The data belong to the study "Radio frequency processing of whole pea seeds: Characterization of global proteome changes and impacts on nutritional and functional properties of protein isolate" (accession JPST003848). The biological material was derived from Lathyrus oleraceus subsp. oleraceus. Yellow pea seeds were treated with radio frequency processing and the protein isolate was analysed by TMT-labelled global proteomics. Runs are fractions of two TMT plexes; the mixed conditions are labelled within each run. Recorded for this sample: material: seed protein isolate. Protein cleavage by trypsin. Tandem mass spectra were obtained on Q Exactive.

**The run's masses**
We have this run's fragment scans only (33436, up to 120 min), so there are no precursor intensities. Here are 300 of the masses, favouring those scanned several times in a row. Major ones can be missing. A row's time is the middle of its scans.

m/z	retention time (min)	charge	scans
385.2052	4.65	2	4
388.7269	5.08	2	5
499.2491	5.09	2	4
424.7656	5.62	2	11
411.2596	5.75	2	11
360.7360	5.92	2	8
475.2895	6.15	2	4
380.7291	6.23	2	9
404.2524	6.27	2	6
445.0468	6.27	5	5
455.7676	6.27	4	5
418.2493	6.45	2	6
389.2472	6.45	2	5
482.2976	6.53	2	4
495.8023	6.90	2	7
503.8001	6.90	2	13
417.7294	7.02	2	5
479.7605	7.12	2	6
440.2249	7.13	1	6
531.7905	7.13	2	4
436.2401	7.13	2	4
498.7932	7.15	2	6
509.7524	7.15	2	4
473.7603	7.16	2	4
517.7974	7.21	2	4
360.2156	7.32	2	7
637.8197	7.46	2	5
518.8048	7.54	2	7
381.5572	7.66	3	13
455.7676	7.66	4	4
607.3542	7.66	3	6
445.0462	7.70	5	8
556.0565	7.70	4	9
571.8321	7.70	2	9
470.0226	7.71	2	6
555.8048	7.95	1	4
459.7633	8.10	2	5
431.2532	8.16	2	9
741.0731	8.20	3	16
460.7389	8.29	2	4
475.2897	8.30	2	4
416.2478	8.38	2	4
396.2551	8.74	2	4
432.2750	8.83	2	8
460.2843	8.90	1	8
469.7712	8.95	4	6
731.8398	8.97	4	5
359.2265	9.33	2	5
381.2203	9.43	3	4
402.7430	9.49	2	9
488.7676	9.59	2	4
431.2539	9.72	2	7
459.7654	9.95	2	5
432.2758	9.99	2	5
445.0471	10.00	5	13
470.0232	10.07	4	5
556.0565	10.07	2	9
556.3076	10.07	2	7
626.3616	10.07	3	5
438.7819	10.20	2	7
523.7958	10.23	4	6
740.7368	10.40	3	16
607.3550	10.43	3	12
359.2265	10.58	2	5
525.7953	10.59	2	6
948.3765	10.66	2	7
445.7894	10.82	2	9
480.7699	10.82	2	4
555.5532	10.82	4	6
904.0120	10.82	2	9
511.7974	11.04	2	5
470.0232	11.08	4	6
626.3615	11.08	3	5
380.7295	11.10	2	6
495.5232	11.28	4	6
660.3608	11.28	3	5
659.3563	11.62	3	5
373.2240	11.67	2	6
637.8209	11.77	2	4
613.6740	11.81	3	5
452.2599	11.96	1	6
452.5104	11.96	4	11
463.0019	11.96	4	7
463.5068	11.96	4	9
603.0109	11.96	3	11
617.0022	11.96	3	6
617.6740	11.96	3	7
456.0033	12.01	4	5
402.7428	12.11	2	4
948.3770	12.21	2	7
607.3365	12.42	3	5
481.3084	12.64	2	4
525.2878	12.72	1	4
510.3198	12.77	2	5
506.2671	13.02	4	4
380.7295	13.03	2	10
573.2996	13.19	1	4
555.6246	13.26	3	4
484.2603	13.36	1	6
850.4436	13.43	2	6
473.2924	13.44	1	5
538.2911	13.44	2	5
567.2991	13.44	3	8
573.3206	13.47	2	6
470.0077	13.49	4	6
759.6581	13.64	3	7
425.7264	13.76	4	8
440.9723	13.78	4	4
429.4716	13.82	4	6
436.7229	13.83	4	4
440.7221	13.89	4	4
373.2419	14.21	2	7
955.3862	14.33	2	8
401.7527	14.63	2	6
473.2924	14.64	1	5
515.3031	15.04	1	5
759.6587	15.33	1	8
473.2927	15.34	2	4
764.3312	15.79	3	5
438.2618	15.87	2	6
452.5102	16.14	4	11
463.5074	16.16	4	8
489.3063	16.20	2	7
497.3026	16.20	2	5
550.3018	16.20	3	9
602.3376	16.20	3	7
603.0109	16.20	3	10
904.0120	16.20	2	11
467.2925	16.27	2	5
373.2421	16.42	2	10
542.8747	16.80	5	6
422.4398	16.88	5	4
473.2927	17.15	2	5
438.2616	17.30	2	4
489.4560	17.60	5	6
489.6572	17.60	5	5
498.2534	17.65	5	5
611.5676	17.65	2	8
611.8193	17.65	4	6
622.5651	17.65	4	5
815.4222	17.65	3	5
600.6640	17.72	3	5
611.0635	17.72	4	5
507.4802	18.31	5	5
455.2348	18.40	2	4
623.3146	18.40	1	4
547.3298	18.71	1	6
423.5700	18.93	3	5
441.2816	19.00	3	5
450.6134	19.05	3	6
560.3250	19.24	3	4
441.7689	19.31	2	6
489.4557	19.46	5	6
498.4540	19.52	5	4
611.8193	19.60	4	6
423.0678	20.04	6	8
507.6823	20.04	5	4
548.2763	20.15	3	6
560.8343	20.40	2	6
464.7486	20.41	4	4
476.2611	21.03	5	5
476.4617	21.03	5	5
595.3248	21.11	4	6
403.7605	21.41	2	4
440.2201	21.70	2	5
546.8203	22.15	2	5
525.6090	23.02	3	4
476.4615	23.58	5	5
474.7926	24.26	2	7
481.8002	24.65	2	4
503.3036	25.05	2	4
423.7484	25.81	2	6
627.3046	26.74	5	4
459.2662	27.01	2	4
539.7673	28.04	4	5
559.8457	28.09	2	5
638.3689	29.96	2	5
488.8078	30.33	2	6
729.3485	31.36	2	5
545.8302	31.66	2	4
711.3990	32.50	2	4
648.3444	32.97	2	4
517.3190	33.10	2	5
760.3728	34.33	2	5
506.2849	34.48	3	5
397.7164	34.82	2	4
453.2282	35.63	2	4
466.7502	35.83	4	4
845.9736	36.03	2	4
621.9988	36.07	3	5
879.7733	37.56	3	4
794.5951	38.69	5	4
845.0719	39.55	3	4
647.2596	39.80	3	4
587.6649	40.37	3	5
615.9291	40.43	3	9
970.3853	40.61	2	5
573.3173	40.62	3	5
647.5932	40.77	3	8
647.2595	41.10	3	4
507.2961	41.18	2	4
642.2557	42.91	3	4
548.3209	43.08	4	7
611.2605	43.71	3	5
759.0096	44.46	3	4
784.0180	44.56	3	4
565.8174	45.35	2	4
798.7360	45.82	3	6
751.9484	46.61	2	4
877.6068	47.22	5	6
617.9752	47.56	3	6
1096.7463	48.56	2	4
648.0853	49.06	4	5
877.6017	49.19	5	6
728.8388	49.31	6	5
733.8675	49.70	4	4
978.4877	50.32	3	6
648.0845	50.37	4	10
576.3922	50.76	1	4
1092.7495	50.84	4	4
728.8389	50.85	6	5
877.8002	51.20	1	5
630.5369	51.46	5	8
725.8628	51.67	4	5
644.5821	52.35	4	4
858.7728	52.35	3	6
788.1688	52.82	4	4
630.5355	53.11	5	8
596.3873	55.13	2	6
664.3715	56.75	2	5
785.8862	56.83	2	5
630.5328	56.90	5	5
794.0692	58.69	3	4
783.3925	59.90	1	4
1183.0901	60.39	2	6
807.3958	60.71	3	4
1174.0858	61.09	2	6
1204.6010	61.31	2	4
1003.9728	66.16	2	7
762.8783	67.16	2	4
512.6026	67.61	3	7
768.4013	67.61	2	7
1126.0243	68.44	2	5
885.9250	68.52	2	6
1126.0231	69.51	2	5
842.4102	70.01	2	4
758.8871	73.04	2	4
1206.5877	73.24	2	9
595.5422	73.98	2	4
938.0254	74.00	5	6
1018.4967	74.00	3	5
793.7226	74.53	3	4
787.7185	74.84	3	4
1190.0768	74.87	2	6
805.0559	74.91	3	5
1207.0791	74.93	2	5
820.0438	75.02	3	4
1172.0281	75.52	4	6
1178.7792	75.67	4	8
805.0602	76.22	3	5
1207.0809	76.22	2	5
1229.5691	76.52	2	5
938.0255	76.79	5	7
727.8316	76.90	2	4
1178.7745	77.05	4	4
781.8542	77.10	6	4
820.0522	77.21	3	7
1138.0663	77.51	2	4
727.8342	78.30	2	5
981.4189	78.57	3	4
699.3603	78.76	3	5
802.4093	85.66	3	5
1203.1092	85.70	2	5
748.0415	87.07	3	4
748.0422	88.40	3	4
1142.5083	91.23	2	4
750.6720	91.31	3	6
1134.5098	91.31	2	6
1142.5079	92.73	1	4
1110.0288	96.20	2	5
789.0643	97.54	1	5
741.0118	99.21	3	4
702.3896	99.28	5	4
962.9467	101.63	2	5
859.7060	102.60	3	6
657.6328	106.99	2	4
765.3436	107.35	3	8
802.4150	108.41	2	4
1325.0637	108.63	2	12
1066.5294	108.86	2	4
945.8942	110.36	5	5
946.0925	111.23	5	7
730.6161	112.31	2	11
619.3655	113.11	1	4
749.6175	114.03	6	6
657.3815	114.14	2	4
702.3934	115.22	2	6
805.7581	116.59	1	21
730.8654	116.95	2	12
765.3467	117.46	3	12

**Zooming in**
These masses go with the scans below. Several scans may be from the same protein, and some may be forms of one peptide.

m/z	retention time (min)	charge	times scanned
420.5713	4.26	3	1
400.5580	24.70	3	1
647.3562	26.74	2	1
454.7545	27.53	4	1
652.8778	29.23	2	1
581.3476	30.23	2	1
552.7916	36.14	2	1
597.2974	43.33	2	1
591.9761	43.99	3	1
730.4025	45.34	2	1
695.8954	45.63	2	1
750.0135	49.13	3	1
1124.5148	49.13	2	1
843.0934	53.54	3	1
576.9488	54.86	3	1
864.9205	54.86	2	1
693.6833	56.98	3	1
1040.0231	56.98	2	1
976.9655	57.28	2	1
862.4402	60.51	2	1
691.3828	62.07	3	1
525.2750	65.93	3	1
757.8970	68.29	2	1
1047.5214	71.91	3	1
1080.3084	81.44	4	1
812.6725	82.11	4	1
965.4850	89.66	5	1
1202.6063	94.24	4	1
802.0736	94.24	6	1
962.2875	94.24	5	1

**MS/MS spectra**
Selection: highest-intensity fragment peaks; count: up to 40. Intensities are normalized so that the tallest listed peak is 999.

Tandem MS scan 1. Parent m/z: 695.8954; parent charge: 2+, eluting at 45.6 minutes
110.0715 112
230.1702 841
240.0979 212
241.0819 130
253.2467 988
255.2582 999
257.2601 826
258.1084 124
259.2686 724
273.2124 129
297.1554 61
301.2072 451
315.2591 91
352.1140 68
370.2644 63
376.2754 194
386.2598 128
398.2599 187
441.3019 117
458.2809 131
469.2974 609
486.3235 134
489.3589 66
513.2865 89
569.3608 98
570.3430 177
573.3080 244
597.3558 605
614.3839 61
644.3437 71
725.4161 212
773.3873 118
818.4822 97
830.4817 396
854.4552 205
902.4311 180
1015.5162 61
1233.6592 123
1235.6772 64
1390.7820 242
Top candidate: (+229.16)-IDDAEEIK(+229.16)
Chance of being right: 0.90
Identified fragments:
- 376.2754: y1
- 489.3589: y2
- 818.4822: y5
- 458.2809: b2
- 573.3080: b3
- 644.3437: b4
- 773.3873: b5
- 902.4311: b6
- 1015.5162: b7
- 315.2591: a1
- 1390.7820: p
- 230.1702: cleaved tag

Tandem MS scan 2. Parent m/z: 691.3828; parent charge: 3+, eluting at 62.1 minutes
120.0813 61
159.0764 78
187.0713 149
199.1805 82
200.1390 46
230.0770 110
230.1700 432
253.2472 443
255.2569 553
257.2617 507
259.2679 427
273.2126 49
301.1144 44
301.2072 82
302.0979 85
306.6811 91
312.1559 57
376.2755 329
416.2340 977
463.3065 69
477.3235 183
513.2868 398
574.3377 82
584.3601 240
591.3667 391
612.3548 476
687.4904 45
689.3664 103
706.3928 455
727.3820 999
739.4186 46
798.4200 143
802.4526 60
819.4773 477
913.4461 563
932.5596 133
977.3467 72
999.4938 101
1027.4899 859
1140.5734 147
Top candidate: (+229.16)-ADPVDADNIIIDNTK(+229.16)
Chance of being right: 0.99
Identified fragments:
- 376.2755: y1
- 477.3235: y2
- 591.3667: y3
- 706.3928: y4
- 819.4773: y5
- 932.5596: y6
- 301.2072: b1
- 416.2340: b2
- 513.2868: b3
- 612.3548: b4
- 727.3820: b5
- 798.4200: b6
- 913.4461: b7
- 1027.4899: b8
- 1140.5734: b9
- 574.3377: y3-NH3
- 689.3664: y4-NH3
- 802.4526: y5-NH3
- 273.2126: a1
- 584.3601: a4
- 999.4938: a8
- 159.0764: internal DA-CO
- 187.0713: internal DA
- 230.0770: internal DN
- 301.1144: internal ADN
- 302.0979: internal DAD
- 312.1559: internal DPV
- 230.1700: cleaved tag

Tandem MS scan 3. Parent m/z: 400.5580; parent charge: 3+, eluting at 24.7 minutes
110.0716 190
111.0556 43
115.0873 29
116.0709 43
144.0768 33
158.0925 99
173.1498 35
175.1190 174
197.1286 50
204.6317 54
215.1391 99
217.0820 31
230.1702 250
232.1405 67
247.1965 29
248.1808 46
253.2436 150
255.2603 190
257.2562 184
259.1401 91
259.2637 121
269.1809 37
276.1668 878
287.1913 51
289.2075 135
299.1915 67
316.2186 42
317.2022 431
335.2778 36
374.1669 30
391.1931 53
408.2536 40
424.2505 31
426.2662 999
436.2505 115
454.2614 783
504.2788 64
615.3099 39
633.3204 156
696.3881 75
Top candidate: (+229.16)-SHIEIDTR
Chance of being right: 0.99
Identified fragments:
- 175.1190: y1
- 276.1668: y2
- 391.1931: y3
- 504.2788: y4
- 633.3204: y5
- 317.2022: b1
- 454.2614: b2
- 696.3881: b4
- 158.0925: y1-NH3
- 259.1401: y2-NH3
- 374.1669: y3-NH3
- 615.3099: y5-H2O
- 436.2505: b2-H2O
- 289.2075: a1
- 426.2662: a2
- 217.0820: internal DT
- 110.0716: immonium H
- 230.1702: cleaved tag

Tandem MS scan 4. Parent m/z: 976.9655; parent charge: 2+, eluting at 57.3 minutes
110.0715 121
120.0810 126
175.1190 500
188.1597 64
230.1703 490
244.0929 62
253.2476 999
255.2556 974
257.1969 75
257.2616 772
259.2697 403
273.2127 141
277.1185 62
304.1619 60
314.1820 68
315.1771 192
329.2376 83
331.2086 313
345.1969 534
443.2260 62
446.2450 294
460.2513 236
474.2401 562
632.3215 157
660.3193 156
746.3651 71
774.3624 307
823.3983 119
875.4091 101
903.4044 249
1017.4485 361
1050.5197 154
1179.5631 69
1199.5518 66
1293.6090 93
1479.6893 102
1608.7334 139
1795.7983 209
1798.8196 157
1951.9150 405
Top candidate: (+229.16)-DEWNENLSFEEGVR
Chance of being right: 0.99
Identified fragments:
- 175.1190: y1
- 331.2086: y3
- 460.2513: y4
- 823.3983: y7
- 1050.5197: y9
- 1179.5631: y10
- 1293.6090: y11
- 1479.6893: y12
- 1608.7334: y13
- 345.1969: b1
- 474.2401: b2
- 660.3193: b3
- 774.3624: b4
- 903.4044: b5
- 1017.4485: b6
- 314.1820: y3-NH3
- 443.2260: y4-NH3
- 1199.5518: b8-H2O
- 446.2450: a2
- 632.3215: a3
- 746.3651: a4
- 875.4091: a5
- 244.0929: internal NE
- 277.1185: internal FE
- 120.0810: immonium F
- 230.1703: cleaved tag

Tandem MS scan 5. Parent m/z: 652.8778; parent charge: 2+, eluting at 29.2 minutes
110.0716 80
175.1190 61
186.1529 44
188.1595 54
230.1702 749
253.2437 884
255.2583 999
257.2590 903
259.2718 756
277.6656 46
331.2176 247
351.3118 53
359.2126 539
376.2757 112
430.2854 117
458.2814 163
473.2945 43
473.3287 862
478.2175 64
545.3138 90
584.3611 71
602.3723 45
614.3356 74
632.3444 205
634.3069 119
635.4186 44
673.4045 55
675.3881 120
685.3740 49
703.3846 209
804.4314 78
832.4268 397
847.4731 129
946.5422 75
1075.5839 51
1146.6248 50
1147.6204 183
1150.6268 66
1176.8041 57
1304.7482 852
Top candidate: (+229.16)-EVSSAEPK(+229.16)
Chance of being right: 0.99
Identified fragments:
- 376.2757: y1
- 473.3287: y2
- 602.3723: y3
- 673.4045: y4
- 847.4731: y6
- 946.5422: y7
- 359.2126: b1
- 458.2814: b2
- 545.3138: b3
- 632.3444: b4
- 703.3846: b5
- 832.4268: b6
- 584.3611: y3-H2O
- 614.3356: b4-H2O
- 685.3740: b5-H2O
- 331.2176: a1
- 430.2854: a2
- 675.3881: a5
- 804.4314: a6
- 1304.7482: p
- 230.1702: cleaved tag

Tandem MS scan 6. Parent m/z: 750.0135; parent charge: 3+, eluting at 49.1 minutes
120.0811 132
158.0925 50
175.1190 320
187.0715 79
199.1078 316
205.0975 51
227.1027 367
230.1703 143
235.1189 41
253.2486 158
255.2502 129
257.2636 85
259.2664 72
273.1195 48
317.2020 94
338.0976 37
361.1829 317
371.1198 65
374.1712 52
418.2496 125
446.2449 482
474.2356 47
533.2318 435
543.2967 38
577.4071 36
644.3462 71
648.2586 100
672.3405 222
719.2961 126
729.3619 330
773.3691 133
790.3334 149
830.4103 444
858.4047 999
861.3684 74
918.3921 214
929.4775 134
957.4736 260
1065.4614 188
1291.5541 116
Top candidate: (+229.16)-SEPEGEVPEFGAAADGDADR
Chance of being right: 0.99
Identified fragments:
- 175.1190: y1
- 361.1829: y3
- 533.2318: y5
- 648.2586: y6
- 719.2961: y7
- 790.3334: y8
- 861.3684: y9
- 918.3921: y10
- 1065.4614: y11
- 1291.5541: y13
- 317.2020: b1
- 446.2449: b2
- 543.2967: b3
- 672.3405: b4
- 729.3619: b5
- 858.4047: b6
- 957.4736: b7
- 158.0925: y1-NH3
- 273.1195: y2-NH3
- 418.2496: a2
- 644.3462: a4
- 830.4103: a6
- 929.4775: a7
- 187.0715: internal EG
- 199.1078: internal EP-CO
- 205.0975: internal FG
- 227.1027: internal EP
- 374.1712: internal PEF
- 120.0811: immonium F
- 230.1703: cleaved tag

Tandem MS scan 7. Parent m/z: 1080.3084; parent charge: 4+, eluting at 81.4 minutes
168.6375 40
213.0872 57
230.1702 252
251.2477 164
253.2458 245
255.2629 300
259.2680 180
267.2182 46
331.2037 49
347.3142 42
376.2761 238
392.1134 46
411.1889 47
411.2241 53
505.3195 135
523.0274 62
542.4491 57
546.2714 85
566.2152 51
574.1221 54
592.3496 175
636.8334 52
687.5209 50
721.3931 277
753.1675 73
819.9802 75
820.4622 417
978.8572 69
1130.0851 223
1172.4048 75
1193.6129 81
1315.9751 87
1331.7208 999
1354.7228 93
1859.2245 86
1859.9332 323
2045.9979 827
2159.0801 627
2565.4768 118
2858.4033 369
Top candidate: (+229.16)-SNDADEIK(+229.16)PSNTEGELVQEASNAVVEEAIVESEK(+229.16)
Chance of being right: 0.90
Identified fragments:
- 376.2761: y1
- 505.3195: y2
- 592.3496: y3
- 721.3931: y4
- 820.4622: y5
- 546.2714: b3
- 1331.7208: b8
- 1859.9332: b13
- 2045.9979: b15
- 2159.0801: b16
- 1193.6129: b18++
- 2858.4033: b23
- 230.1702: cleaved tag

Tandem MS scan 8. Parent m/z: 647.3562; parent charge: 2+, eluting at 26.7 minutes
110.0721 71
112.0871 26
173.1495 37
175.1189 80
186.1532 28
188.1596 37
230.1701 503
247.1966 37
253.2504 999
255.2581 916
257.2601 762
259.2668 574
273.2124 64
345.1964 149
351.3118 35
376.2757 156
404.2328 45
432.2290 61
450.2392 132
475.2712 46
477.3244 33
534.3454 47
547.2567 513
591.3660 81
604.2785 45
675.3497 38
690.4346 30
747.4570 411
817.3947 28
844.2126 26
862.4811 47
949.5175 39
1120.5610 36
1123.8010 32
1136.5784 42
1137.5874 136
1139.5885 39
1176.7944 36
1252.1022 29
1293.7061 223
Top candidate: (+229.16)-DSN(+0.98)GVGGTK(+229.16)
Chance of being right: 0.99
Identified fragments:
- 376.2757: y1
- 477.3244: y2
- 534.3454: y3
- 591.3660: y4
- 690.4346: y5
- 747.4570: y6
- 862.4811: y7
- 949.5175: y8
- 345.1964: b1
- 432.2290: b2
- 547.2567: b3
- 604.2785: b4
- 817.3947: b7
- 404.2328: a2
- 1293.7061: p
- 230.1701: cleaved tag

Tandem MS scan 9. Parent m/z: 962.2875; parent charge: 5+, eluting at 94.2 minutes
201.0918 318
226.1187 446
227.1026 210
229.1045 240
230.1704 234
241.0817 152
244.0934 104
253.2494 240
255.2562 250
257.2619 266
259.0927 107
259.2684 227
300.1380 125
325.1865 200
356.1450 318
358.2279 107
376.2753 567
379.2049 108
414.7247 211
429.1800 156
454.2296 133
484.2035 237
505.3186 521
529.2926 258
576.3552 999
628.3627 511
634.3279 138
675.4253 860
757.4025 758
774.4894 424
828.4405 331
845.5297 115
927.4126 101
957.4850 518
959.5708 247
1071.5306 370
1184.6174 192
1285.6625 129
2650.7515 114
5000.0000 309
Top candidate: (+229.16)-QGNVEAENLTVENPQVEETPMAEPEEQLAEEALNAVVAEK(+229.16)
Chance of being right: 0.90
Identified fragments:
- 376.2753: y1
- 505.3186: y2
- 576.3552: y3
- 675.4253: y4
- 774.4894: y5
- 845.5297: y6
- 959.5708: y7
- 358.2279: b1
- 529.2926: b3
- 628.3627: b4
- 757.4025: b5
- 828.4405: b6
- 957.4850: b7
- 1071.5306: b8
- 1184.6174: b9
- 1285.6625: b10
- 226.1187: internal PQ
- 227.1026: internal EP
- 241.0817: internal EE-H2O
- 244.0934: internal EN
- 259.0927: internal EE
- 300.1380: internal PMA
- 325.1865: internal PQV
- 356.1450: internal EPE
- 429.1800: internal PMAE
- 454.2296: internal PQVE
- 484.2035: internal PEEQ
- 230.1704: cleaved tag

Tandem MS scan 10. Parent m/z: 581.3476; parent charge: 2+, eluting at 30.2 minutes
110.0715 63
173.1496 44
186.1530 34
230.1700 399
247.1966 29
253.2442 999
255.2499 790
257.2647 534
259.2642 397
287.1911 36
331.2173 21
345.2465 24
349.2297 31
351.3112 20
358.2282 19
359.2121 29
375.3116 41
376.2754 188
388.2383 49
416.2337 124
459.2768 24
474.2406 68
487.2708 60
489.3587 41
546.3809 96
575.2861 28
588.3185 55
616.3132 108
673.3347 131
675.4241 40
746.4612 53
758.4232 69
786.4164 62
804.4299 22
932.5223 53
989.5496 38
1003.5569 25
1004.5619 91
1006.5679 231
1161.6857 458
Top candidate: (+229.16)-GEAEGIK(+229.16)
Chance of being right: 0.99
Identified fragments:
- 376.2754: y1
- 489.3587: y2
- 546.3809: y3
- 675.4241: y4
- 746.4612: y5
- 287.1911: b1
- 416.2337: b2
- 487.2708: b3
- 616.3132: b4
- 673.3347: b5
- 786.4164: b6
- 388.2383: a2
- 459.2768: a3
- 588.3185: a4
- 758.4232: a6
- 1161.6857: p
- 230.1700: cleaved tag

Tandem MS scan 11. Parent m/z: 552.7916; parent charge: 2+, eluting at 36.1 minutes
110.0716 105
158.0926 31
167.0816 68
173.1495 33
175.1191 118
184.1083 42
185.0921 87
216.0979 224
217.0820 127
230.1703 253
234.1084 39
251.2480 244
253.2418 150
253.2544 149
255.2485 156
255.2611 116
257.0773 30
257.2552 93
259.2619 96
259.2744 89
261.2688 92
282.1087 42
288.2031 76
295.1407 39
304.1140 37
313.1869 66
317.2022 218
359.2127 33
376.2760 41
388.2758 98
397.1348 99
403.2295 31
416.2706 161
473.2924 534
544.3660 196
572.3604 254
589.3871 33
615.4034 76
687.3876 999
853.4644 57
Top candidate: (+229.16)-SVGVDPSQS
Chance of being right: 0.99
Identified fragments:
- 234.1084: y2
- 317.2022: b1
- 416.2706: b2
- 473.2924: b3
- 572.3604: b4
- 687.3876: b5
- 216.0979: y2-H2O
- 217.0820: y2-NH3
- 304.1140: y3-NH3
- 853.4644: b7-H2O
- 388.2758: a2
- 544.3660: a4
- 167.0816: internal PS-H2O
- 185.0921: internal PS
- 230.1703: cleaved tag

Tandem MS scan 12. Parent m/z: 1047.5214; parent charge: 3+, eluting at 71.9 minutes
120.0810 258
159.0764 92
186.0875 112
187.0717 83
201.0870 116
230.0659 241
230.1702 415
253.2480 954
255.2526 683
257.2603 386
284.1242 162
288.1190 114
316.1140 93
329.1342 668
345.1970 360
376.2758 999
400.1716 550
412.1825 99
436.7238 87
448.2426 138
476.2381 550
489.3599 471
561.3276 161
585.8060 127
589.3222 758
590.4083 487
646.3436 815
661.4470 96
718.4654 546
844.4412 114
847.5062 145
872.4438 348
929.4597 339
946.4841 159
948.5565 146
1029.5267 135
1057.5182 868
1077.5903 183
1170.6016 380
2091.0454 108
Top candidate: (+229.16)-DMIGPEGQIFSAEDADSAETEGATLK(+229.16)
Chance of being right: 0.99
Identified fragments:
- 376.2758: y1
- 489.3599: y2
- 590.4083: y3
- 661.4470: y4
- 718.4654: y5
- 847.5062: y6
- 948.5565: y7
- 1077.5903: y8
- 345.1970: b1
- 476.2381: b2
- 589.3222: b3
- 646.3436: b4
- 872.4438: b6
- 929.4597: b7
- 1057.5182: b8
- 1170.6016: b9
- 448.2426: a2
- 561.3276: a3
- 844.4412: a6
- 1029.5267: a8
- 159.0764: internal SA
- 186.0875: internal GQ
- 187.0717: internal EG
- 201.0870: internal AE
- 284.1242: internal GPE
- 288.1190: internal SAE
- 316.1140: internal AED
- 412.1825: internal PEGQ
- 120.0810: immonium F
- 230.1702: cleaved tag

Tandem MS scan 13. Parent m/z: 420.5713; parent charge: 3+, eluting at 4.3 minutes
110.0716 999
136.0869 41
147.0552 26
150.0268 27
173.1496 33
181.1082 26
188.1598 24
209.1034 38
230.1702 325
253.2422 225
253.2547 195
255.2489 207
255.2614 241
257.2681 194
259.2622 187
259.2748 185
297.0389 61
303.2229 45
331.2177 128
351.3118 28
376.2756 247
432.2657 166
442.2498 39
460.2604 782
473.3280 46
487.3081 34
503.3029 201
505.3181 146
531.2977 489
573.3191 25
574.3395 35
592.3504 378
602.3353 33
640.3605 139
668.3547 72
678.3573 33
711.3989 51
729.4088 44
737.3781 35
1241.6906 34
Top candidate: (+229.16)-TEAHSEK(+229.16)
Chance of being right: 0.99
Identified fragments:
- 376.2756: y1
- 505.3181: y2
- 592.3504: y3
- 729.4088: y4
- 331.2177: b1
- 460.2604: b2
- 531.2977: b3
- 668.3547: b4
- 487.3081: y2-H2O
- 574.3395: y3-H2O
- 711.3989: y4-H2O
- 442.2498: b2-H2O
- 737.3781: b5-H2O
- 303.2229: a1
- 432.2657: a2
- 503.3029: a3
- 640.3605: a4
- 181.1082: internal AH-CO
- 209.1034: internal AH
- 110.0716: immonium H
- 230.1702: cleaved tag

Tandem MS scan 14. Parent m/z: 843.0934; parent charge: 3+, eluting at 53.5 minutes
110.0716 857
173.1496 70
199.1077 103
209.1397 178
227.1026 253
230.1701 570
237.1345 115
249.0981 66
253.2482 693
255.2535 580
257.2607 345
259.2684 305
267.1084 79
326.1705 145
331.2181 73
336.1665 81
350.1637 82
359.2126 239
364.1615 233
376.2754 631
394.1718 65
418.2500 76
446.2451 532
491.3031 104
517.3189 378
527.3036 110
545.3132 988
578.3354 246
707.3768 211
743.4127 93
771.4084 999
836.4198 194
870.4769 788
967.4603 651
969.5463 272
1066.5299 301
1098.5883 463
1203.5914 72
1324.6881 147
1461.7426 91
Top candidate: (+229.16)-ESVPEVVEPEHVMEESDK(+229.16)
Chance of being right: 0.99
Identified fragments:
- 376.2754: y1
- 491.3031: y2
- 578.3354: y3
- 707.3768: y4
- 836.4198: y5
- 967.4603: y6
- 1066.5299: y7
- 1203.5914: y8
- 359.2126: b1
- 446.2451: b2
- 545.3132: b3
- 771.4084: b5
- 870.4769: b6
- 969.5463: b7
- 1098.5883: b8
- 1324.6881: b10
- 1461.7426: b11
- 527.3036: b3-H2O
- 331.2181: a1
- 418.2500: a2
- 517.3189: a3
- 743.4127: a5
- 199.1077: internal PE-CO
- 209.1397: internal HV-CO
- 227.1026: internal PE
- 237.1345: internal HV
- 249.0981: internal EH-H2O
- 267.1084: internal EH
- 326.1705: internal VPE
- 364.1615: internal PEH
- 110.0716: immonium H
- 230.1701: cleaved tag

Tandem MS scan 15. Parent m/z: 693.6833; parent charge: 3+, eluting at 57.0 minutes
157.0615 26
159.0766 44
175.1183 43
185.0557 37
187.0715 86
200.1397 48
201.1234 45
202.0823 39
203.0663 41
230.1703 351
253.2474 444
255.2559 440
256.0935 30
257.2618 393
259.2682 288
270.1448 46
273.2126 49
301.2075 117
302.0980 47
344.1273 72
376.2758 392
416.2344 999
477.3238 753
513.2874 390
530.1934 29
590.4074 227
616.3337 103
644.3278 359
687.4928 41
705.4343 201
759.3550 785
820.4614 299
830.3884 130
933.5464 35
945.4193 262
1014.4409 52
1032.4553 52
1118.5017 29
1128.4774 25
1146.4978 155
Top candidate: (+229.16)-ADPMDADSNIDDITK(+229.16)
Chance of being right: 0.99
Identified fragments:
- 376.2758: y1
- 477.3238: y2
- 590.4074: y3
- 705.4343: y4
- 820.4614: y5
- 933.5464: y6
- 301.2075: b1
- 416.2344: b2
- 513.2874: b3
- 644.3278: b4
- 759.3550: b5
- 830.3884: b6
- 945.4193: b7
- 1032.4553: b8
- 1146.4978: b9
- 1014.4409: b8-H2O
- 1128.4774: b9-H2O
- 273.2126: a1
- 616.3337: a4
- 1118.5017: a9
- 159.0766: internal DA-CO
- 185.0557: internal DS-H2O
- 187.0715: internal DA
- 202.0823: internal SN
- 203.0663: internal DS
- 302.0980: internal DAD
- 344.1273: internal DPM
- 530.1934: internal PMDAD
- 230.1703: cleaved tag

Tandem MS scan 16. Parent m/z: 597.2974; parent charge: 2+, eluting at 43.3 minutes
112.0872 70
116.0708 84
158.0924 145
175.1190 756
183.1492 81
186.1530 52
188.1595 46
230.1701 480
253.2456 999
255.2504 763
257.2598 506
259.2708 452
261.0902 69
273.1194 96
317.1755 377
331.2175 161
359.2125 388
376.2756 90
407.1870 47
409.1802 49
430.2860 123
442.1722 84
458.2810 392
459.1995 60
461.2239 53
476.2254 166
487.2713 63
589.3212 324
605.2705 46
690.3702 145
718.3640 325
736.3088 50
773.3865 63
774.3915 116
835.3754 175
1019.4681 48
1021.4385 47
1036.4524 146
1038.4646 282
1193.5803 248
Top candidate: (+229.16)-EVMEWDR
Chance of being right: 0.99
Identified fragments:
- 175.1190: y1
- 476.2254: y3
- 605.2705: y4
- 736.3088: y5
- 835.3754: y6
- 359.2125: b1
- 458.2810: b2
- 589.3212: b3
- 718.3640: b4
- 1019.4681: b6
- 158.0924: y1-NH3
- 273.1194: y2-NH3
- 459.1995: y3-NH3
- 331.2175: a1
- 430.2860: a2
- 690.3702: a4
- 1193.5803: p
- 112.0872: immonium R-NH3
- 230.1701: cleaved tag

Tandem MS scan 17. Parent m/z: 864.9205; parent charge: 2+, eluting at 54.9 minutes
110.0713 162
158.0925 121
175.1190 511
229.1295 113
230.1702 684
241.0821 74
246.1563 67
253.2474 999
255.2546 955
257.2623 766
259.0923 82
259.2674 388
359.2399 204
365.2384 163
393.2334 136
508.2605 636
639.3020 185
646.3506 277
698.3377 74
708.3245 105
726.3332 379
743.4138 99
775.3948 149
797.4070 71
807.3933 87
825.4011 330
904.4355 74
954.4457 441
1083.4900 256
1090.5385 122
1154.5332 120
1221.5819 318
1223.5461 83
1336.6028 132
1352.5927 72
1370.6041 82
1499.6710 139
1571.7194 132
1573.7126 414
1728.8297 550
Top candidate: (+229.16)-YDMSVEEASELAR
Chance of being right: 0.99
Identified fragments:
- 175.1190: y1
- 246.1563: y2
- 359.2399: y3
- 646.3506: y6
- 775.3948: y7
- 904.4355: y8
- 1090.5385: y10
- 1221.5819: y11
- 1336.6028: y12
- 393.2334: b1
- 508.2605: b2
- 639.3020: b3
- 726.3332: b4
- 825.4011: b5
- 954.4457: b6
- 1083.4900: b7
- 1154.5332: b8
- 1370.6041: b10
- 158.0925: y1-NH3
- 229.1295: y2-NH3
- 708.3245: b4-H2O
- 807.3933: b5-H2O
- 1223.5461: b9-H2O
- 1352.5927: b10-H2O
- 365.2384: a1
- 698.3377: a4
- 797.4070: a5
- 1728.8297: p
- 241.0821: internal EE-H2O
- 259.0923: internal EE
- 230.1702: cleaved tag

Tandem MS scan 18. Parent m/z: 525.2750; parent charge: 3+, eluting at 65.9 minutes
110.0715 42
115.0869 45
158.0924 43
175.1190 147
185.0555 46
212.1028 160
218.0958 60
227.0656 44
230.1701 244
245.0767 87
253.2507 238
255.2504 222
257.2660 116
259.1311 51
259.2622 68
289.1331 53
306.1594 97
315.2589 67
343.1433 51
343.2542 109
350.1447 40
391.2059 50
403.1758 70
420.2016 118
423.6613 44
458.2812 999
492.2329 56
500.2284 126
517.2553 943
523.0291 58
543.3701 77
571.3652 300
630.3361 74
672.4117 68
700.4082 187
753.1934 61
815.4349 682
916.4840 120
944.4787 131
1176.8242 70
Top candidate: (+229.16)-LDLEDELPNMR
Chance of being right: 0.99
Identified fragments:
- 175.1190: y1
- 306.1594: y2
- 420.2016: y3
- 517.2553: y4
- 259.1311: y4++
- 630.3361: y5
- 343.2542: b1
- 458.2812: b2
- 571.3652: b3
- 700.4082: b4
- 815.4349: b5
- 944.4787: b6
- 158.0924: y1-NH3
- 289.1331: y2-NH3
- 403.1758: y3-NH3
- 500.2284: y4-NH3
- 315.2589: a1
- 543.3701: a3
- 672.4117: a4
- 916.4840: a6
- 212.1028: internal PN
- 227.0656: internal ED-H2O
- 245.0767: internal ED
- 343.1433: internal PNM
- 230.1701: cleaved tag

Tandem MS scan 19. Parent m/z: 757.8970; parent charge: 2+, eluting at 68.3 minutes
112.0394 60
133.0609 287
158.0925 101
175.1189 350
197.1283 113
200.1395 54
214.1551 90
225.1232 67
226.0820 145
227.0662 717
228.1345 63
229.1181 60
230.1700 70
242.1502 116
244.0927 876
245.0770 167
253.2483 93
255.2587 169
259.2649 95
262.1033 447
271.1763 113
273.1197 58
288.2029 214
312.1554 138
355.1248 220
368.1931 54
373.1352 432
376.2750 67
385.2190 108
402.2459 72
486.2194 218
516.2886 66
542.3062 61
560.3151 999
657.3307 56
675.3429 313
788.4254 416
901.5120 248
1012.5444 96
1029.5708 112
Top candidate: (+42.01)-SDQLQILDGTNLR
Chance of being right: 0.99
Identified fragments:
- 175.1189: y1
- 288.2029: y2
- 402.2459: y3
- 560.3151: y5
- 675.3429: y6
- 788.4254: y7
- 901.5120: y8
- 1029.5708: y9
- 245.0770: b2
- 373.1352: b3
- 486.2194: b4
- 158.0925: y1-NH3
- 271.1763: y2-NH3
- 385.2190: y3-NH3
- 542.3062: y5-H2O
- 657.3307: y6-H2O
- 1012.5444: y9-NH3
- 227.0662: b2-H2O
- 355.1248: b3-H2O
- 200.1395: internal NL-CO
- 214.1551: internal QL-CO
- 228.1345: internal NL
- 229.1181: internal LD
- 242.1502: internal QL
- 244.0927: internal DQ
- 273.1197: internal GTN

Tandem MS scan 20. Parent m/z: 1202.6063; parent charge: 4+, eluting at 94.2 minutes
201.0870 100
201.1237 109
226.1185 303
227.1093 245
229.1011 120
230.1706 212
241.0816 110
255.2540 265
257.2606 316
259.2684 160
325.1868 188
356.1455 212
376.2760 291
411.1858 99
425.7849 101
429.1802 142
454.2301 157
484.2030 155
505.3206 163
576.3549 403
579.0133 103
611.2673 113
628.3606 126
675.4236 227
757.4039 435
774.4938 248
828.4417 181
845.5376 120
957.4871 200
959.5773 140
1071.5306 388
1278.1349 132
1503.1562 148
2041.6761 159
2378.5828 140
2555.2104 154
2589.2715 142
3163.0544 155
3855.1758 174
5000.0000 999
The same neutral mass as scan 9, at another charge and at about the same time. Recurring here: that scan's b8, y1, y2, y3, y4, y5, y6 and y7.
Top candidate: (+229.16)-QGNVEAENLTVENPQVEETPMAEPEEQLAEEALNAVVAEK(+229.16)
Chance of being right: 0.90
Identified fragments:
- 376.2760: y1
- 505.3206: y2
- 576.3549: y3
- 675.4236: y4
- 774.4938: y5
- 845.5376: y6
- 959.5773: y7
- 628.3606: b4
- 757.4039: b5
- 828.4417: b6
- 957.4871: b7
- 1071.5306: b8
- 325.1868: internal PQV
- 356.1455: internal EPE
- 429.1802: internal PMAE
- 454.2301: internal PQVE
- 484.2030: internal PEEQ
- 230.1706: cleaved tag

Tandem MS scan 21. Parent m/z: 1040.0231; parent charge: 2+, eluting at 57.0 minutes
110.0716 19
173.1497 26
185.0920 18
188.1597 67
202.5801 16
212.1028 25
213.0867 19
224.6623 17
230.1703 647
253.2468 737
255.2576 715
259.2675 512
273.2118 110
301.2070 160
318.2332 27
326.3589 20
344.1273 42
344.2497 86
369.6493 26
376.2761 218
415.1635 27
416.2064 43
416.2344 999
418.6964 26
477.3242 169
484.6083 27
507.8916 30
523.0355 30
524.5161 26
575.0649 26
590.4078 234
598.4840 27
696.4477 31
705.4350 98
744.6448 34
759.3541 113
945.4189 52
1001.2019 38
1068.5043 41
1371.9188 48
Same neutral mass as scan 15, at another charge and at about the same time. Recurring here: that scan's b1, b2, b5, b7, y1, y2, y3 and y4.
Top candidate: (+229.16)-ADPMDADSNIDDITK(+229.16)
Chance of being right: 0.99
Identified fragments:
- 376.2761: y1
- 477.3242: y2
- 590.4078: y3
- 705.4350: y4
- 301.2070: b1
- 416.2344: b2
- 759.3541: b5
- 945.4189: b7
- 273.2118: a1
- 344.1273: internal DPM
- 415.1635: internal PMDA
- 230.1703: cleaved tag

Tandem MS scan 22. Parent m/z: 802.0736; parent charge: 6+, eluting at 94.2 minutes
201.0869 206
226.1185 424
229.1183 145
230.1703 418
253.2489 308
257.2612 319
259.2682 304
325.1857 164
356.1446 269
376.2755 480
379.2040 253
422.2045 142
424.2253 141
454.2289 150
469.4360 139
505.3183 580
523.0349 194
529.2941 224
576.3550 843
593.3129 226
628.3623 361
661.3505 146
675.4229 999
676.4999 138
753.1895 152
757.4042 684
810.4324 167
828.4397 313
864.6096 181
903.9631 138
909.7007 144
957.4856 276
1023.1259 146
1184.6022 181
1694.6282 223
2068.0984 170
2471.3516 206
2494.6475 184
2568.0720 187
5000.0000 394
Same neutral mass as scan 20, in a different charge state and at about the same time. Recurring here: that scan's b4, b5, b6, b7, y1, y2, y3 and y4.
Top candidate: (+229.16)-QGNVEAENLTVENPQVEETPMAEPEEQLAEEALNAVVAEK(+229.16)
Chance of being right: 0.90
Identified fragments:
- 376.2755: y1
- 505.3183: y2
- 576.3550: y3
- 675.4229: y4
- 529.2941: b3
- 628.3623: b4
- 757.4042: b5
- 828.4397: b6
- 957.4856: b7
- 1184.6022: b9
- 810.4324: b6-H2O
- 201.0869: internal EA
- 226.1185: internal PQ
- 229.1183: internal VE
- 325.1857: internal PQV
- 356.1446: internal EPE
- 454.2289: internal PQVE
- 230.1703: cleaved tag

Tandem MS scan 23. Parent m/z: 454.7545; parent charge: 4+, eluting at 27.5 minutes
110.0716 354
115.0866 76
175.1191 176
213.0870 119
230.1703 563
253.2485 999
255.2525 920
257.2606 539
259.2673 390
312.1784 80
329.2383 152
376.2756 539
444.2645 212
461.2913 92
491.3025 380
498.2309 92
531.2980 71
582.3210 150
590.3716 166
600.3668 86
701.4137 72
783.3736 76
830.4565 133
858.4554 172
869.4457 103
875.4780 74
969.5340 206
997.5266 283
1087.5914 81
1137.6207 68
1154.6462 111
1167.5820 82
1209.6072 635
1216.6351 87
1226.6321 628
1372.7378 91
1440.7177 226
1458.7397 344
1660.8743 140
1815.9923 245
Top candidate: (+229.16)-VDREERPDVDK(+229.16)
Chance of being right: 0.99
Identified fragments:
- 376.2756: y1
- 491.3025: y2
- 590.3716: y3
- 1087.5914: y7
- 1216.6351: y8
- 1372.7378: y9
- 329.2383: b1
- 444.2645: b2
- 600.3668: b3
- 858.4554: b5
- 1226.6321: b8
- 1440.7177: b10
- 997.5266: b6-NH3
- 1209.6072: b8-NH3
- 830.4565: a5
- 1815.9923: p
- 498.2309: internal ERPD
- 230.1703: cleaved tag

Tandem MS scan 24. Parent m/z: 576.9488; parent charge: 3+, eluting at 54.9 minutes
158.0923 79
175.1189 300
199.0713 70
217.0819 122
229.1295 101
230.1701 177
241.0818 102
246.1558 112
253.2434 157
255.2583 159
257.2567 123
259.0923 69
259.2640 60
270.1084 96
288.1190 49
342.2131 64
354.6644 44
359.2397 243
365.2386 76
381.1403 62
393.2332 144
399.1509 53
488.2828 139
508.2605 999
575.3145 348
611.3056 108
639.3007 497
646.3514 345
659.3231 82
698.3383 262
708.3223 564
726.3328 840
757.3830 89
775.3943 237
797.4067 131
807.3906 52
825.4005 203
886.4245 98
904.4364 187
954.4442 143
Same neutral mass as scan 17, in a different charge state and at about the same time. Shared peaks include scan 17's b5, b6, y1, y2, y3, y6, y7 and y8.
Top candidate: (+229.16)-YDMSVEEASELAR
Chance of being right: 0.99
Identified fragments:
- 175.1189: y1
- 246.1558: y2
- 359.2397: y3
- 488.2828: y4
- 575.3145: y5
- 646.3514: y6
- 775.3943: y7
- 904.4364: y8
- 393.2332: b1
- 508.2605: b2
- 639.3007: b3
- 726.3328: b4
- 825.4005: b5
- 954.4442: b6
- 158.0923: y1-NH3
- 229.1295: y2-NH3
- 342.2131: y3-NH3
- 757.3830: y7-H2O
- 886.4245: y8-H2O
- 708.3223: b4-H2O
- 807.3906: b5-H2O
- 365.2386: a1
- 611.3056: a3
- 698.3383: a4
- 797.4067: a5
- 199.0713: internal SE-H2O
- 217.0819: internal SE
- 241.0818: internal EE-H2O
- 259.0923: internal EE
- 270.1084: internal EAS-H2O
- 288.1190: internal EAS
- 230.1701: cleaved tag

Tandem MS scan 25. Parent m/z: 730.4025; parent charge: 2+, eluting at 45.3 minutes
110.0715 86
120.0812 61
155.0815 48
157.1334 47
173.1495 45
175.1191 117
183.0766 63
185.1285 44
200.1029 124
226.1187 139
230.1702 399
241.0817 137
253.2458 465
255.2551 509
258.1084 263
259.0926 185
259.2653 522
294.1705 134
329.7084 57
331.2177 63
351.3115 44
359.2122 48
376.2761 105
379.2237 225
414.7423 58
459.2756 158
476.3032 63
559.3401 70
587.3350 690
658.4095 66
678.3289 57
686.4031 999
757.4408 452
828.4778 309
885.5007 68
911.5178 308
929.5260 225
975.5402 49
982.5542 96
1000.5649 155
Top candidate: (+229.16)-TQQVAATAIAQE
Chance of being right: 0.99
Identified fragments:
- 331.2177: b1
- 459.2756: b2
- 587.3350: b3
- 686.4031: b4
- 757.4408: b5
- 828.4778: b6
- 929.5260: b7
- 1000.5649: b8
- 258.1084: y2-H2O
- 259.0926: y2-NH3
- 911.5178: b7-H2O
- 982.5542: b8-H2O
- 559.3401: a3
- 658.4095: a4
- 157.1334: internal AI-CO
- 185.1285: internal AI
- 200.1029: internal AQ
- 230.1702: cleaved tag

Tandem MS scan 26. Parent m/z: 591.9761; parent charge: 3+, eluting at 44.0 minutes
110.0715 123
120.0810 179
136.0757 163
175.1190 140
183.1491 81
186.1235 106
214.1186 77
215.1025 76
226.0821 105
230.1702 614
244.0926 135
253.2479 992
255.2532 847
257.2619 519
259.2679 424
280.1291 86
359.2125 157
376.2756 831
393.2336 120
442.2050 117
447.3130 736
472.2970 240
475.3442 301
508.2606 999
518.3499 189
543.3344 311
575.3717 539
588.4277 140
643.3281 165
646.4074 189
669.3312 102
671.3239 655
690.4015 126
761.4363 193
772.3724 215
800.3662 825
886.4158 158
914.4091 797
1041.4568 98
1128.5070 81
Top candidate: (+229.16)-YDYENVDAGAAK(+229.16)
Chance of being right: 0.99
Identified fragments:
- 376.2756: y1
- 447.3130: y2
- 518.3499: y3
- 575.3717: y4
- 646.4074: y5
- 761.4363: y6
- 393.2336: b1
- 508.2606: b2
- 671.3239: b3
- 800.3662: b4
- 914.4091: b5
- 1128.5070: b7
- 643.3281: a3
- 772.3724: a4
- 886.4158: a5
- 186.1235: internal NV-CO
- 214.1186: internal NV
- 215.1025: internal VD
- 226.0821: internal EN-H2O
- 244.0926: internal EN
- 136.0757: immonium Y
- 230.1702: cleaved tag

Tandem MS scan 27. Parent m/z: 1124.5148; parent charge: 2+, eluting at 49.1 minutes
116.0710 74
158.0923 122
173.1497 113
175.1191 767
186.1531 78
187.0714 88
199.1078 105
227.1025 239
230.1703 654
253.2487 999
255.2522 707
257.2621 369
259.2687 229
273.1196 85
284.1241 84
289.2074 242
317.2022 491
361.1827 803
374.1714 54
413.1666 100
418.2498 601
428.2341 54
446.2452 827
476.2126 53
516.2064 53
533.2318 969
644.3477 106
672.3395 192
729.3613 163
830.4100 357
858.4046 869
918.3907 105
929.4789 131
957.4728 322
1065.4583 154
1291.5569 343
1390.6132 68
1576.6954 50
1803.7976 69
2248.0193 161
Same neutral mass as scan 6, in a different charge state and at about the same time. Shared peaks include scan 6's b6, b7, y1, y3, y5, y10, y11 and y13.
Top candidate: (+229.16)-SEPEGEVPEFGAAADGDADR
Chance of being right: 0.99
Identified fragments:
- 175.1191: y1
- 361.1827: y3
- 476.2126: y4
- 533.2318: y5
- 918.3907: y10
- 1065.4583: y11
- 1291.5569: y13
- 1390.6132: y14
- 1576.6954: y16
- 317.2022: b1
- 446.2452: b2
- 672.3395: b4
- 729.3613: b5
- 858.4046: b6
- 957.4728: b7
- 158.0923: y1-NH3
- 273.1196: y2-NH3
- 516.2064: y5-NH3
- 428.2341: b2-H2O
- 289.2074: a1
- 418.2498: a2
- 644.3477: a4
- 830.4100: a6
- 929.4789: a7
- 2248.0193: p
- 187.0714: internal EG
- 199.1078: internal EP-CO
- 227.1025: internal EP
- 284.1241: internal PEG
- 374.1714: internal PEF
- 413.1666: internal EPEG
- 230.1703: cleaved tag

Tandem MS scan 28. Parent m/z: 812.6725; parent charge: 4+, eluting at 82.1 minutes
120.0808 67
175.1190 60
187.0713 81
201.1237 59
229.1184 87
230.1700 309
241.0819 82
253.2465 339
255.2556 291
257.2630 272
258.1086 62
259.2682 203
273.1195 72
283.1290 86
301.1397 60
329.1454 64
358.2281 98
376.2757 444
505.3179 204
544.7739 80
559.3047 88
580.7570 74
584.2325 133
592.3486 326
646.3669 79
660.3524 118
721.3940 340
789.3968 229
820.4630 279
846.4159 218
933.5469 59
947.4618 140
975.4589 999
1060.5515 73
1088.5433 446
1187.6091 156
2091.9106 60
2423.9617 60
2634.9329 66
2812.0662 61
Top candidate: (+229.16)-QSNTEGELVQEASNAVVEEAIVESEK(+229.16)
Chance of being right: 0.99
Identified fragments:
- 376.2757: y1
- 505.3179: y2
- 592.3486: y3
- 721.3940: y4
- 820.4630: y5
- 933.5469: y6
- 358.2281: b1
- 559.3047: b3
- 660.3524: b4
- 789.3968: b5
- 846.4159: b6
- 975.4589: b7
- 1088.5433: b8
- 1187.6091: b9
- 947.4618: a7
- 1060.5515: a8
- 187.0713: internal EG
- 201.1237: internal VE-CO
- 229.1184: internal VE
- 258.1086: internal QE
- 273.1195: internal ASN
- 329.1454: internal QEA
- 230.1700: cleaved tag

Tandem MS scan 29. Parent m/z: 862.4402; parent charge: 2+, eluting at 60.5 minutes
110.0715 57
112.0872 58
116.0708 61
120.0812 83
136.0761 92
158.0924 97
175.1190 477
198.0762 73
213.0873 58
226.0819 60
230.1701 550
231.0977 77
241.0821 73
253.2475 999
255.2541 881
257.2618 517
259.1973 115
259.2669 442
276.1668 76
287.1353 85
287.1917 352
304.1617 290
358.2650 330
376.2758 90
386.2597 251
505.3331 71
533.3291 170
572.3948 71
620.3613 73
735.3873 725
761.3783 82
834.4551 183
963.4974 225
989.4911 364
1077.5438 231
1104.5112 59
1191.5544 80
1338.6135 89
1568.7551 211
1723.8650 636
Top candidate: (+229.16)-GVFSDVENLTEER
Chance of being right: 0.99
Identified fragments:
- 175.1190: y1
- 304.1617: y2
- 761.3783: y6
- 989.4911: y8
- 1104.5112: y9
- 1191.5544: y10
- 1338.6135: y11
- 287.1917: b1
- 386.2597: b2
- 533.3291: b3
- 620.3613: b4
- 735.3873: b5
- 834.4551: b6
- 963.4974: b7
- 1077.5438: b8
- 158.0924: y1-NH3
- 287.1353: y2-NH3
- 259.1973: a1
- 358.2650: a2
- 505.3331: a3
- 1723.8650: p
- 213.0873: internal TE-H2O
- 231.0977: internal TE
- 112.0872: immonium R-NH3
- 120.0812: immonium F
- 230.1701: cleaved tag

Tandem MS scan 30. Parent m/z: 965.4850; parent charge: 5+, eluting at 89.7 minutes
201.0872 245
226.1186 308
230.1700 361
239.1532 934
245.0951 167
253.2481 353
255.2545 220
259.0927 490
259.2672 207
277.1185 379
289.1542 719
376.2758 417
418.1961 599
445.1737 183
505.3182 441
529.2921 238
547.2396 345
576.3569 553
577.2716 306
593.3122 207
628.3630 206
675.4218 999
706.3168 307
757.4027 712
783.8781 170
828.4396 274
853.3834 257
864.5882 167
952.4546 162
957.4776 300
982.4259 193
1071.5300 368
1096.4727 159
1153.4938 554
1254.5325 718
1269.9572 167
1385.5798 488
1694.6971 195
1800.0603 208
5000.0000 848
Compared with scan 9, this peptide measures about 15.99 Da heavier. The peaks in common include scan 9's b5, b6, b7, b8, y1, y2, y3 and y4.
Top candidate: (+229.16)-QGNVEAENLTVENPQVEETPM(+15.99)AEPEEQLAEEALNAVVAEK(+229.16)
Chance of being right: 0.90
Identified fragments:
- 376.2758: y1
- 505.3182: y2
- 576.3569: y3
- 675.4218: y4
- 529.2921: b3
- 628.3630: b4
- 757.4027: b5
- 828.4396: b6
- 957.4776: b7
- 1071.5300: b8
- 445.1737: internal PM(+15.99)AE
- 230.1700: cleaved tag

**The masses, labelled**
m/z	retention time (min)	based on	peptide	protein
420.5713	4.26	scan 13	(+229.16)-TEAHSEK(+229.16)	MBD domain-containing protein (A0A9D5A341)
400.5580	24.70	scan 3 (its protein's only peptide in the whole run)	(+229.16)-SHIEIDTR	Ureidoglycolate hydrolase (A0A9D5A541) (rests on one peptide)
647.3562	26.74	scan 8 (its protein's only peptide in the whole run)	(+229.16)-DSN(+0.98)GVGGTK(+229.16)	GLC7-interacting protein 2 (A0A9D4W6E2) (rests on one peptide)
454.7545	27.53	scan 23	(+229.16)-VDREERPDVDK(+229.16)	Spermatogenesis-associated protein 20-like TRX domain-containing protein (A0A9D4XUR5)
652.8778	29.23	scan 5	(+229.16)-EVSSAEPK(+229.16)	MBD domain-containing protein (A0A9D5A341)
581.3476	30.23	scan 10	(+229.16)-GEAEGIK(+229.16)	Spermatogenesis-associated protein 20-like TRX domain-containing protein (A0A9D4XUR5)
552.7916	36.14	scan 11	(+229.16)-SVGVDPSQS	Uncharacterized protein (A0A9D4VJ70)
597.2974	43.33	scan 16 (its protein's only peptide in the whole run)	(+229.16)-EVMEWDR	Fe2OG dioxygenase domain-containing protein (A0A9D4W1Y6) (rests on one peptide)
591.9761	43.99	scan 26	(+229.16)-YDYENVDAGAAK(+229.16)	PGM1
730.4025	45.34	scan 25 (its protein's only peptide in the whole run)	(+229.16)-TQQVAATAIAQE	Prefoldin subunit 3 (A0A9D5BN69) (rests on one peptide)
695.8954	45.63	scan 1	(+229.16)-IDDAEEIK(+229.16)	MBD domain-containing protein (A0A9D5A341)
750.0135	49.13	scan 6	(+229.16)-SEPEGEVPEFGAAADGDADR	PGM1
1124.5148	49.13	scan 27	(+229.16)-SEPEGEVPEFGAAADGDADR	PGM1
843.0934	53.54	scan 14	(+229.16)-ESVPEVVEPEHVMEESDK(+229.16)	Uncharacterized protein (A0A9D4VJ70)
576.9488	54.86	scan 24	(+229.16)-YDMSVEEASELAR	Proteasome subunit beta (A0A9D5AE16)
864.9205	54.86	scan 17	(+229.16)-YDMSVEEASELAR	Proteasome subunit beta (A0A9D5AE16)
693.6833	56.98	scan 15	(+229.16)-ADPMDADSNIDDITK(+229.16)	MBD domain-containing protein (A0A9D5A341)
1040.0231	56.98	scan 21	(+229.16)-ADPMDADSNIDDITK(+229.16)	MBD domain-containing protein (A0A9D5A341)
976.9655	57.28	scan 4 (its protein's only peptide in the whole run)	(+229.16)-DEWNENLSFEEGVR	Proteasome subunit beta (A0A9D4YML7) (rests on one peptide)
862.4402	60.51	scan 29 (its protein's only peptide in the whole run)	(+229.16)-GVFSDVENLTEER	(+)-neomenthol dehydrogenase-like (A0A9D5AWV4) (rests on one peptide)
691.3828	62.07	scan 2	(+229.16)-ADPVDADNIIIDNTK(+229.16)	MBD domain-containing protein (A0A9D5A341)
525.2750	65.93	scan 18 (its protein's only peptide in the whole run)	(+229.16)-LDLEDELPNMR	Alpha-1,4 glucan phosphorylase (A0A9D4WW19) (rests on one peptide)
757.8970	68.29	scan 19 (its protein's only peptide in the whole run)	(+42.01)-SDQLQILDGTNLR	EF-hand domain-containing protein (A0A9D4XMS7) (rests on one peptide)
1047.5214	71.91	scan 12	(+229.16)-DMIGPEGQIFSAEDADSAETEGATLK(+229.16)	Spermatogenesis-associated protein 20-like TRX domain-containing protein (A0A9D4XUR5)
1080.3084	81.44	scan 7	(+229.16)-SNDADEIK(+229.16)PSNTEGELVQEASNAVVEEAIVESEK(+229.16)	MBD domain-containing protein (A0A9D5A341)
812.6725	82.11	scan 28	(+229.16)-QSNTEGELVQEASNAVVEEAIVESEK(+229.16)	MBD domain-containing protein (A0A9D5A341)
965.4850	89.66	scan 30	(+229.16)-QGNVEAENLTVENPQVEETPM(+15.99)AEPEEQLAEEALNAVVAEK(+229.16)	MBD domain-containing protein (A0A9D5A341)
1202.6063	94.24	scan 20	(+229.16)-QGNVEAENLTVENPQVEETPMAEPEEQLAEEALNAVVAEK(+229.16)	MBD domain-containing protein (A0A9D5A341)
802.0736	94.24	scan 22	(+229.16)-QGNVEAENLTVENPQVEETPMAEPEEQLAEEALNAVVAEK(+229.16)	MBD domain-containing protein (A0A9D5A341)
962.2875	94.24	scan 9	(+229.16)-QGNVEAENLTVENPQVEETPMAEPEEQLAEEALNAVVAEK(+229.16)	MBD domain-containing protein (A0A9D5A341)

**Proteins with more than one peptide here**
- Scans 1, 2, 5, 7, 9, 13, 15, 20, 21, 22, 28 and 30: 8 peptides of MBD domain-containing protein (KIW84_077030, A0A9D5A341). These scans cover residues 175-181, 413-454, 478-503, 512-526 and 570-632 of its 709 residues.
- Scans 6, 26 and 27: 2 peptides of Phosphoglucomutase, cytoplasmic (PGM1, Q9SM60). These scans cover residues 286-305 and 447-458 of its 582 residues.
- Scans 10, 12 and 23: 3 peptides of Spermatogenesis-associated protein 20-like TRX domain-containing protein (KIW84_031038, A0A9D4XUR5). These scans cover residues 127-137, 363-388 and 510-516 of its 792 residues.
- Scans 11 and 14: 2 peptides of Uncharacterized protein (KIW84_071048, A0A9D4VJ70). These scans cover residues 102-119 and 163-171 of its 171 residues.